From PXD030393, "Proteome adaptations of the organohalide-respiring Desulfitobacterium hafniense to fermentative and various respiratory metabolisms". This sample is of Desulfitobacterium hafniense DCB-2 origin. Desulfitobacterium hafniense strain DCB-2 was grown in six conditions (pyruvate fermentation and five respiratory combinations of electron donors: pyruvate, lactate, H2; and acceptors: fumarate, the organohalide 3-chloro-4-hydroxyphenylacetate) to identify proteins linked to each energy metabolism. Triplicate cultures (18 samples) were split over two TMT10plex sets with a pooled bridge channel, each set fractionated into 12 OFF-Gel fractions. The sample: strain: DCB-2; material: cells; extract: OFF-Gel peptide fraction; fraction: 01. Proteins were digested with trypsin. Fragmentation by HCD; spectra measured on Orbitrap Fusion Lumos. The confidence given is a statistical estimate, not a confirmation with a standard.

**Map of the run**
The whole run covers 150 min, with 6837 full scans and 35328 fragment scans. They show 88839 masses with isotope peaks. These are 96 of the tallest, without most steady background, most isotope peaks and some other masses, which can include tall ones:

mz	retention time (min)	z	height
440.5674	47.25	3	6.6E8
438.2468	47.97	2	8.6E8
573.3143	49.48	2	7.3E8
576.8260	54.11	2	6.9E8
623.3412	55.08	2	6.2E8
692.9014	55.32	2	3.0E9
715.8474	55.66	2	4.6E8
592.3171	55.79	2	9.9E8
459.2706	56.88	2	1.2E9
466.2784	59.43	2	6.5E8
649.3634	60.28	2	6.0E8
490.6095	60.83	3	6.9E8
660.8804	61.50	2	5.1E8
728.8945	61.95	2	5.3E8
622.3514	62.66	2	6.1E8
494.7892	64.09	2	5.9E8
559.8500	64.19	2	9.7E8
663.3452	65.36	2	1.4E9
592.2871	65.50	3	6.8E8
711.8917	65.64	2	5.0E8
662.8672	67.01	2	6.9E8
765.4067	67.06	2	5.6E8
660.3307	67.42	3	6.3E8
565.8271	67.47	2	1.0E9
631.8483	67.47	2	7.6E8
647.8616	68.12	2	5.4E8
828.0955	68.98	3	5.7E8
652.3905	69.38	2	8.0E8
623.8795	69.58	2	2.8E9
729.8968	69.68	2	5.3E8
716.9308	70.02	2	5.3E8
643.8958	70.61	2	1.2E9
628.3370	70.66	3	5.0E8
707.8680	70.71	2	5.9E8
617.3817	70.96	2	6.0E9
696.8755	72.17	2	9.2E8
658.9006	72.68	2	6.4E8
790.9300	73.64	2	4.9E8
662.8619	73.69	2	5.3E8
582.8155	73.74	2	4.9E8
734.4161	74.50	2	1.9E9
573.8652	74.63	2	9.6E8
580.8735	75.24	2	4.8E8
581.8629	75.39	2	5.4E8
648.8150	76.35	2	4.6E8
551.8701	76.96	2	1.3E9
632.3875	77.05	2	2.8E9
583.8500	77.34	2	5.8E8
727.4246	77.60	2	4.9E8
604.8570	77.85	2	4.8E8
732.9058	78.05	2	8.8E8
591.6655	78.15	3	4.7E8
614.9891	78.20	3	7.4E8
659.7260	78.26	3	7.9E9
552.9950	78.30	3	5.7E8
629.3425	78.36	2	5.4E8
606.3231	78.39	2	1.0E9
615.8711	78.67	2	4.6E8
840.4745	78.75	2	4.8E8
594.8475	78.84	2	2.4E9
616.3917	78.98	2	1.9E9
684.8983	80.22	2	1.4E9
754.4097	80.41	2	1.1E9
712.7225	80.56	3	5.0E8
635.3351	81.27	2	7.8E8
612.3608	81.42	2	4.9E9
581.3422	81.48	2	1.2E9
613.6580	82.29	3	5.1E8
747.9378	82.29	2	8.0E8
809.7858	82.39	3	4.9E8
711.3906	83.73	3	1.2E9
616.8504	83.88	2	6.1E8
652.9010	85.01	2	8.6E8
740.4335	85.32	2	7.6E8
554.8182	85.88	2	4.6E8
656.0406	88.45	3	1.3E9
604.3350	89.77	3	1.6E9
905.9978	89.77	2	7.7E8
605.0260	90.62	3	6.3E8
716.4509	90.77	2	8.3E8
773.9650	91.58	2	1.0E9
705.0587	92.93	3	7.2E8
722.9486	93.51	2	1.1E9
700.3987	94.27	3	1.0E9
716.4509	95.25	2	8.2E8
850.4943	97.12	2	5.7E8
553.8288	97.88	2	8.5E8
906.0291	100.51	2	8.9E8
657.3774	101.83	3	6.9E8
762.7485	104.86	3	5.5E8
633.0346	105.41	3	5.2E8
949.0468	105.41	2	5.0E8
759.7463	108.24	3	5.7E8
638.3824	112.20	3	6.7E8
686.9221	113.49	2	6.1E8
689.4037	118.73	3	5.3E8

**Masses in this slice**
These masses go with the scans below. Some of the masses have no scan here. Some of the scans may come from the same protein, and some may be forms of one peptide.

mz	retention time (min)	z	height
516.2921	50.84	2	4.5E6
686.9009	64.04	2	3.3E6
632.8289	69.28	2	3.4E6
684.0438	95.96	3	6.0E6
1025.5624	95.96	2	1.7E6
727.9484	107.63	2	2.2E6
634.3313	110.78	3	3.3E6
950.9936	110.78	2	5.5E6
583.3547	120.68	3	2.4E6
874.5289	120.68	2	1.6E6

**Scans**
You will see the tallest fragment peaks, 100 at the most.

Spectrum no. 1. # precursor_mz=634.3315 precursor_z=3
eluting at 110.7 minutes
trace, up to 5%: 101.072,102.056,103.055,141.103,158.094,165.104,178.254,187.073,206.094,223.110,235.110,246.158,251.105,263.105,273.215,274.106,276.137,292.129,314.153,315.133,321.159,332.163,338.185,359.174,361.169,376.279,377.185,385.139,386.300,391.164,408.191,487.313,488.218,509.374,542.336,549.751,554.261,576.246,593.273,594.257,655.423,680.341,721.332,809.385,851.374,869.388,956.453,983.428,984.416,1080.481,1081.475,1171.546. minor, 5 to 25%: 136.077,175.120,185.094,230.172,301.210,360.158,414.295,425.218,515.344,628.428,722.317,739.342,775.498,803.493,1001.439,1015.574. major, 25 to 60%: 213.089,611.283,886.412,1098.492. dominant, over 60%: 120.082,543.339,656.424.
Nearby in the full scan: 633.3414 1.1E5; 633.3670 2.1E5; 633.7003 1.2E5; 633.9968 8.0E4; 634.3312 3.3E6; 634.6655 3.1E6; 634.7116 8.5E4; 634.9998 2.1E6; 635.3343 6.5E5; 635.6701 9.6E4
Suggested sequence: [+229.1629]-ALELFPDFQGESYR
Confidence: 99%
Source protein: Precorrin-6y C5,15-methyltransferase (Decarboxylating), CbiE subunit (Dhaf_1296, B8G234)
Explained peaks: {"543.34": "b3", "656.42": "b4", "120.08": "F immonium", "886.41": "y7", "611.28": "y5", "1098.49": "y9", "213.09": "internal-PD", "1001.44": "y8", "803.49": "b5", "414.30": "b2", "301.21": "b1", "739.34": "y6", "515.34": "a3", "628.43": "a4", "425.22": "y3", "175.12": "y1", "185.09": "internal-PD-CO", "775.50": "a5", "230.17": "intact tag", "722.32": "y6-NH3", "360.16": "internal-FPD", "1015.57": "b7", "136.08": "Y immonium", "273.22": "a1", "386.30": "a2", "223.11": "internal-SY-CO", "158.09": "y1-NH3", "321.16": "y2-NH3", "984.42": "y8-NH3", "235.11": "internal-DF-CO", "338.19": "y2", "1081.48": "y9-NH3", "554.26": "y4", "408.19": "y3-NH3", "276.14": "internal-FQ", "1080.48": "y9-H2O", "488.22": "internal-PDFQ", "721.33": "y6-H2O", "869.39": "y7-NH3", "594.26": "y5-NH3", "549.75": "y9^2", "251.11": "internal-SY", "983.43": "y8-H2O", "101.07": "Q immonium", "102.06": "E immonium", "391.16": "internal-DFQ", "187.07": "internal-GE", "361.17": "y6-H2O^2", "593.27": "y5-H2O", "263.11": "internal-DF", "315.13": "internal-QGE", "274.11": "internal-GES"}

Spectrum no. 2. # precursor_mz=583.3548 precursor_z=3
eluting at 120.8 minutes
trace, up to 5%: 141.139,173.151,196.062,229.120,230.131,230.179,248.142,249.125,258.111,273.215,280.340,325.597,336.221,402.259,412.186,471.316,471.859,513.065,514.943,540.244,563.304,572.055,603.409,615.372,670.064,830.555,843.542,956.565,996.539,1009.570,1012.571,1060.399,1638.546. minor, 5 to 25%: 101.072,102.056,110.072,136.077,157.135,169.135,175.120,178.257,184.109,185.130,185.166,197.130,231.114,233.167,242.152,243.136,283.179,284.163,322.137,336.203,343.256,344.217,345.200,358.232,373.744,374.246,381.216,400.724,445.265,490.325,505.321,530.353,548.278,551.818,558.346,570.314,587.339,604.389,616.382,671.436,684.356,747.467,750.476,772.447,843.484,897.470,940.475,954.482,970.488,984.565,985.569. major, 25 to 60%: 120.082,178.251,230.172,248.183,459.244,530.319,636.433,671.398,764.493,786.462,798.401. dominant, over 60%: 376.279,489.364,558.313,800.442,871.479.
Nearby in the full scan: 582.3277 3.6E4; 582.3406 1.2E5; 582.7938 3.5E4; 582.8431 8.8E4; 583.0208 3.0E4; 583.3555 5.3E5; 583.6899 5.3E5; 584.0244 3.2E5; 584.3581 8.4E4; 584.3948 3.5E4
Suggested sequence: [+229.1629]-DNVLEAIQFLK[+229.1629]
Confidence: 99%
Source protein: DNA 3'-5' helicase (Dhaf_0673, B8FVV2)
Explained peaks: {"376.28": "y1", "558.31": "b3", "800.44": "b5", "871.48": "b6", "489.36": "y2", "636.43": "y3", "671.40": "b4", "230.17": "intact tag", "120.08": "F immonium", "459.24": "b2", "764.49": "y4", "530.32": "a3", "747.47": "y4-NH3", "772.45": "a5", "102.06": "E immonium", "843.48": "a6", "242.15": "internal-IQ", "984.57": "b7", "157.14": "internal-AI-CO", "243.14": "internal-LE", "345.20": "b1", "101.07": "Q immonium", "185.13": "internal-AI", "956.57": "a7"}

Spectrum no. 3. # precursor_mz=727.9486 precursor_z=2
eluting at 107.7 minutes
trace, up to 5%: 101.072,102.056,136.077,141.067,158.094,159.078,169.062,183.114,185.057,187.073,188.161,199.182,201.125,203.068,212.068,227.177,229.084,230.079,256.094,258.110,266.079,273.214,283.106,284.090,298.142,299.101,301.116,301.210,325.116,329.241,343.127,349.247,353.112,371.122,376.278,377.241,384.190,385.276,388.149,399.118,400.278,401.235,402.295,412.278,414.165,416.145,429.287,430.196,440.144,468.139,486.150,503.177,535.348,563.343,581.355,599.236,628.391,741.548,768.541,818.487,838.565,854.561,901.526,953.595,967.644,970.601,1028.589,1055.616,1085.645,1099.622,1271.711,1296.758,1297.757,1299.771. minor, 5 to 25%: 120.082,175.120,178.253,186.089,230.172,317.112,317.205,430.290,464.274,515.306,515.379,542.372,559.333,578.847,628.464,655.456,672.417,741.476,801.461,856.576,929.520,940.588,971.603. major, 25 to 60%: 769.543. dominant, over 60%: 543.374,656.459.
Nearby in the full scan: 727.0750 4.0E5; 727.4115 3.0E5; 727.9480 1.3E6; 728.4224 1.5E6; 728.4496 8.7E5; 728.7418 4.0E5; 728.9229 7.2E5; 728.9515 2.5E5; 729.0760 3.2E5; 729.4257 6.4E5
Suggested sequence: [+229.1629]-AVDILLLSPER
Confidence: 90%
Source protein: DNA 3'-5' helicase (Dhaf_0673, B8FVV2)
Explained peaks: {"230.17": "intact tag", "515.31": "b3", "741.48": "b5", "940.59": "y8", "175.12": "y1", "854.56": "b6", "628.39": "b4", "301.21": "b1", "384.19": "y3-NH3", "158.09": "y1-NH3", "1055.62": "y9", "102.06": "E immonium", "273.21": "a1", "400.28": "b2", "967.64": "b7"}

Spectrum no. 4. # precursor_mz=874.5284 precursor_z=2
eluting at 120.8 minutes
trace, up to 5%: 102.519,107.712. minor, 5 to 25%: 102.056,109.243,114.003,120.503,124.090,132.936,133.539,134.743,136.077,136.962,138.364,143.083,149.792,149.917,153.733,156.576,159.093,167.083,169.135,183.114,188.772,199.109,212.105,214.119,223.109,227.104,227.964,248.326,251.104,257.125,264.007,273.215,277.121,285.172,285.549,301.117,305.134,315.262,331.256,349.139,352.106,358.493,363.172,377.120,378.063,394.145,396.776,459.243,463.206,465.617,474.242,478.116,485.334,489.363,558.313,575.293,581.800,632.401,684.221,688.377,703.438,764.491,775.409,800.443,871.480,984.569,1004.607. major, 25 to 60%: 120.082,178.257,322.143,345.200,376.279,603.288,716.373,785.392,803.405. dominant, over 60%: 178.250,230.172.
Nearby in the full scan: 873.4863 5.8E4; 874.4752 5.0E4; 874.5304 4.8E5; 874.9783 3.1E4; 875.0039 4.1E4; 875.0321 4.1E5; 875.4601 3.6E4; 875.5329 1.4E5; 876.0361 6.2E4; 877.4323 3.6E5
The same neutral mass as scan 2, at another charge and at about the same time. The peaks in common include scan 2's b2, b3, b5, b6, b7, y1, y2 and y4.
Suggested sequence: [+229.1629]-DNVLEAIQFLK[+229.1629]
Confidence: 99%
Source protein: DNA 3'-5' helicase (Dhaf_0673, B8FVV2)
Explained peaks: {"230.17": "intact tag", "120.08": "F immonium", "376.28": "y1", "345.20": "b1", "871.48": "b6", "459.24": "b2", "984.57": "b7", "558.31": "b3", "800.44": "b5", "489.36": "y2", "764.49": "y4", "102.06": "E immonium"}

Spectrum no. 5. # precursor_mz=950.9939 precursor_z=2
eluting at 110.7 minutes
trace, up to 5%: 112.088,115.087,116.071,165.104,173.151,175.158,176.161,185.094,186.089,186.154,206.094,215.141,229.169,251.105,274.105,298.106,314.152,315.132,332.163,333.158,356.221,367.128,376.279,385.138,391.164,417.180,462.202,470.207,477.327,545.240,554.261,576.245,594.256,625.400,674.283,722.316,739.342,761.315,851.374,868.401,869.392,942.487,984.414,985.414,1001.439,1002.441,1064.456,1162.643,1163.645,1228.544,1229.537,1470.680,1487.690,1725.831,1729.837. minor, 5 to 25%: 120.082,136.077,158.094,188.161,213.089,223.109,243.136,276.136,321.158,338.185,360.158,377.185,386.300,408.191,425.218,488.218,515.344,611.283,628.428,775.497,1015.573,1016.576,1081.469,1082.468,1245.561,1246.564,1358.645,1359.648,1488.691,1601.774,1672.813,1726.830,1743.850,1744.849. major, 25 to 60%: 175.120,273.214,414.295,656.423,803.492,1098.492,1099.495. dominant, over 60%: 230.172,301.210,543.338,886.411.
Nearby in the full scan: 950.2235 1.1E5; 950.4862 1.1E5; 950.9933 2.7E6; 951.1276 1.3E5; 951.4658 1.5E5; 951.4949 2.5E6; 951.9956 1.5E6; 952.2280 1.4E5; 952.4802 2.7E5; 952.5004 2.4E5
The same neutral mass as scan 1, at another charge and at about the same time. The peaks in common include that scan's y2, y3, y4, y5, y6, y7, y8 and y9.
Suggested sequence: [+229.1629]-ALELFPDFQGESYR
Confidence: 99%
Source protein: Precorrin-6y C5,15-methyltransferase (Decarboxylating), CbiE subunit (Dhaf_1296, B8G234)
Explained peaks: {"543.34": "b3", "886.41": "y7", "230.17": "intact tag", "301.21": "b1", "656.42": "b4", "414.30": "b2", "803.49": "b5", "273.21": "a1", "175.12": "y1", "1098.49": "y9", "425.22": "y3", "515.34": "a3", "213.09": "internal-PD", "120.08": "F immonium", "1016.58": "b7 iso1", "386.30": "a2", "1015.57": "b7", "360.16": "internal-FPD", "628.43": "a4", "775.50": "a5", "223.11": "internal-SY-CO", "136.08": "Y immonium", "1245.56": "y10", "488.22": "internal-PDFQ", "158.09": "y1-NH3", "1358.65": "y11", "321.16": "y2-NH3", "611.28": "y5", "276.14": "internal-FQ", "338.19": "y2", "243.14": "internal-LE", "1082.47": "y9-NH3 iso1", "1081.47": "y9-NH3", "408.19": "y3-NH3", "869.39": "y7-NH3", "739.34": "y6", "985.41": "y8-NH3 iso1", "1002.44": "y8 iso1", "674.28": "internal-PDFQGE", "984.41": "y8-NH3", "1001.44": "y8", "1487.69": "y12", "1163.65": "b8 iso1", "251.11": "internal-SY", "215.14": "internal-LE-CO", "356.22": "internal-LEL", "315.13": "internal-QGE", "554.26": "y4", "391.16": "internal-DFQ", "942.49": "parent-NH3^2", "185.09": "internal-PD-CO", "1162.64": "b8", "594.26": "y5-NH3", "333.16": "internal-FQG", "1229.54": "y10-NH3 iso1", "545.24": "internal-PDFQG", "274.11": "internal-GES", "1228.54": "y10-NH3", "186.09": "internal-QG", "722.32": "y6-NH3", "112.09": "R-NH3 immonium", "868.40": "y7-H2O", "462.20": "internal-FQGE"}

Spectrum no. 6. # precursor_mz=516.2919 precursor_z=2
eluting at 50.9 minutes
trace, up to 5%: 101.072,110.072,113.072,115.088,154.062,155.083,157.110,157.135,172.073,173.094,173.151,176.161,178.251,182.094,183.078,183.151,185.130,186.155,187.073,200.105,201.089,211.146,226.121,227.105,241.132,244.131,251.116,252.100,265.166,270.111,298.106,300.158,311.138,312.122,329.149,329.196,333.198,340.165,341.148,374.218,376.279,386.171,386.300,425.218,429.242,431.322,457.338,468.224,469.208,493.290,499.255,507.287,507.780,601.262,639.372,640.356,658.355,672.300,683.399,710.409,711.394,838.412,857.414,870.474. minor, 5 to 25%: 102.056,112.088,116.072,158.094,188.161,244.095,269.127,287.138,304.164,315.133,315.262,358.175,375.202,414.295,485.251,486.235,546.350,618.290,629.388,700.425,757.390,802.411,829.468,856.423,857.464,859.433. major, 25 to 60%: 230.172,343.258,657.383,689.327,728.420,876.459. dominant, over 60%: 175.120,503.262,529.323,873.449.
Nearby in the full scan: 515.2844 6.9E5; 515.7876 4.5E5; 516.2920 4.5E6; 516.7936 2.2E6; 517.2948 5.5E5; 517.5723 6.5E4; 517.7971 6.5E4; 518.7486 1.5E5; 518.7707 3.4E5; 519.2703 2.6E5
Suggested sequence: [+229.1629]-LADQAER
Confidence: 99%
Source protein: DNA 3'-5' helicase (Dhaf_0673, B8FVV2)
Explained peaks: {"529.32": "b3", "503.26": "y4", "175.12": "y1", "230.17": "intact tag", "657.38": "b4", "728.42": "b5", "343.26": "b1", "689.33": "y6", "414.30": "b2", "158.09": "y1-NH3", "857.46": "b6", "315.26": "a1", "485.25": "y4-H2O", "700.43": "a5", "287.14": "y2-NH3", "486.24": "y4-NH3", "629.39": "a4", "315.13": "internal-ADQ", "618.29": "y5", "829.47": "a6", "375.20": "y3", "102.06": "E immonium", "358.18": "y3-NH3", "112.09": "R-NH3 immonium", "244.10": "internal-DQ", "304.16": "y2", "201.09": "internal-AE", "711.39": "b5-NH3", "601.26": "y5-NH3", "101.07": "Q immonium", "507.29": "parent-H2O^2", "386.17": "internal-ADQA", "173.09": "internal-AE-CO", "386.30": "a2", "640.36": "b4-NH3", "187.07": "internal-AD", "157.11": "y1-H2O", "329.15": "internal-QAE", "672.30": "y6-NH3", "200.11": "internal-QA", "183.08": "internal-AE-H2O", "507.78": "parent-NH3^2", "639.37": "b4-H2O", "710.41": "b5-H2O", "311.14": "internal-QAE-H2O"}

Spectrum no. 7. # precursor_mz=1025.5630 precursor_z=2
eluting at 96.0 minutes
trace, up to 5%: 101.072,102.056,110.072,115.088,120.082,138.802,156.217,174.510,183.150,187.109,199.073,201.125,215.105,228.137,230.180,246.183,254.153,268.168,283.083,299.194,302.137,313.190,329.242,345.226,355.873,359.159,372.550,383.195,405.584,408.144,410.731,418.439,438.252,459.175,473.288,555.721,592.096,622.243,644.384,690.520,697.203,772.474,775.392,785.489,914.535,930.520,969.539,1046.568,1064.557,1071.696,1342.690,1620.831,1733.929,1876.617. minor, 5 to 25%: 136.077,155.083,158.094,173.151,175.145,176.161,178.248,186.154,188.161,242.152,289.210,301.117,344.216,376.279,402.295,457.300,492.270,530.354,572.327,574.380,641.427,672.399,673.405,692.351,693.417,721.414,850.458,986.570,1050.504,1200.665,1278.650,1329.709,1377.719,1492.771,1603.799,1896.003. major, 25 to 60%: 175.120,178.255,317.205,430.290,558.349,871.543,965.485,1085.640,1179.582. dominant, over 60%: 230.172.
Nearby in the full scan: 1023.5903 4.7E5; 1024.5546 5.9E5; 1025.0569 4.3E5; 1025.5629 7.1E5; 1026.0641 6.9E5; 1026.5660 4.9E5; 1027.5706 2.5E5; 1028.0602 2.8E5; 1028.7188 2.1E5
Suggested sequence: [+229.1629]-SLQYEDVDVVSIQAVR
Confidence: 99%
Source protein: Precorrin-6y C5,15-methyltransferase (Decarboxylating), CbiE subunit (Dhaf_1296, B8G234)
Explained peaks: {"230.17": "intact tag", "558.35": "b3", "1085.64": "y10", "1179.58": "b8", "871.54": "y8", "317.21": "b1", "175.12": "y1", "965.49": "b6", "430.29": "b2", "1200.67": "y11", "1492.77": "y13", "402.30": "a2", "1329.71": "y12", "986.57": "y9", "1278.65": "b9", "530.35": "a3", "673.41": "y6", "289.21": "a1", "721.41": "b4", "242.15": "internal-LQ", "158.09": "y1-NH3", "136.08": "Y immonium", "1603.80": "y14-NH3", "1377.72": "b10", "850.46": "b5", "693.42": "a4", "1620.83": "y14", "1064.56": "b7", "772.47": "y7", "969.54": "y9-NH3", "473.29": "y4", "1733.93": "y15", "408.14": "internal-YED", "313.19": "internal-IQA", "187.11": "internal-VS", "459.18": "internal-EDVD", "101.07": "Q immonium", "345.23": "y3", "201.13": "internal-SI", "215.11": "internal-DV", "102.06": "E immonium"}

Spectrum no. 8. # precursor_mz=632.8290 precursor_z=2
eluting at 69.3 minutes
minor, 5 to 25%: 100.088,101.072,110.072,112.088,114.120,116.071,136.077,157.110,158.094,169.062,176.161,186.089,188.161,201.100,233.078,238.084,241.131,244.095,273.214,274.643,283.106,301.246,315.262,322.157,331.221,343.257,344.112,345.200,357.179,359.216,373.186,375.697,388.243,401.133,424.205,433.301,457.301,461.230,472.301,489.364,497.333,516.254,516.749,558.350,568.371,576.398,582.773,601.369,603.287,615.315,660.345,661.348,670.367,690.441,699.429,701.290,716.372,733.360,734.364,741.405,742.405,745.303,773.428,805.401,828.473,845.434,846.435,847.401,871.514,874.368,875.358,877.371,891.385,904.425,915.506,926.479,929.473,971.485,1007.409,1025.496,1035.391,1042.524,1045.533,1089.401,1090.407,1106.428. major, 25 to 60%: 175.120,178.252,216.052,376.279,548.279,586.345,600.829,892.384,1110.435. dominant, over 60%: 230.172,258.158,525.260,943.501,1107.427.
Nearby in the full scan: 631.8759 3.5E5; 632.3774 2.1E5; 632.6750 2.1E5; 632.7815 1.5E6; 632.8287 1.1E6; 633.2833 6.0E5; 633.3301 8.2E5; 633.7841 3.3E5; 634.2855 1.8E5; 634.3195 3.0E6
Suggested sequence: [+229.1629]-INELEDM[+15.9949]R
Confidence: 90%
Source protein: DNA 3'-5' helicase (Dhaf_0673, B8FVV2)
Explained peaks: {"258.16": "y2-CH4SO", "230.17": "intact tag", "943.50": "b6", "600.83": "parent-CH4SO^2", "175.12": "y1", "586.35": "b3", "158.09": "y1-NH3", "322.16": "y2", "828.47": "b5", "343.26": "b1", "699.43": "b4", "558.35": "a3", "315.26": "a1", "457.30": "b2", "915.51": "a6", "112.09": "R-NH3 immonium", "615.32": "y5-CH4SO", "157.11": "y1-H2O", "926.48": "b6-NH3", "373.19": "y3-CH4SO"}

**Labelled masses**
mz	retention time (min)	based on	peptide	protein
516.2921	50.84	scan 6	[+229.1629]-LADQAER	DNA 3'-5' helicase (B8FVV2)
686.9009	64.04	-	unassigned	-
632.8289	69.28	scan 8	[+229.1629]-INELEDM[+15.9949]R	DNA 3'-5' helicase (B8FVV2)
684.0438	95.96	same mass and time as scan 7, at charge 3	[+229.1629]-SLQYEDVDVVSIQAVR	Precorrin-6y C5,15-methyltransferase (Decarboxylating), CbiE subunit (B8G234)
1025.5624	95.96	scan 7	[+229.1629]-SLQYEDVDVVSIQAVR	Precorrin-6y C5,15-methyltransferase (Decarboxylating), CbiE subunit (B8G234)
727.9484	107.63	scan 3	[+229.1629]-AVDILLLSPER	DNA 3'-5' helicase (B8FVV2)
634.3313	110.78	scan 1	[+229.1629]-ALELFPDFQGESYR	Precorrin-6y C5,15-methyltransferase (Decarboxylating), CbiE subunit (B8G234)
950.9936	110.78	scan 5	[+229.1629]-ALELFPDFQGESYR	Precorrin-6y C5,15-methyltransferase (Decarboxylating), CbiE subunit (B8G234)
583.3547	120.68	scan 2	[+229.1629]-DNVLEAIQFLK[+229.1629]	DNA 3'-5' helicase (B8FVV2)
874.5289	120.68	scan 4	[+229.1629]-DNVLEAIQFLK[+229.1629]	DNA 3'-5' helicase (B8FVV2)

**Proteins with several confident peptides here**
- Scans 1, 5 and 7: 2 peptides of Precorrin-6y C5,15-methyltransferase (Decarboxylating), CbiE subunit (Dhaf_1296, B8G234). These scans cover residues 83-96 and 415-430 of its 455 residues.
- Scans 2, 3, 4, 6 and 8: 4 peptides of DNA 3'-5' helicase (Dhaf_0673, B8FVV2). These scans cover residues 111-121, 219-225, 441-448 and 492-502 of its 695 residues.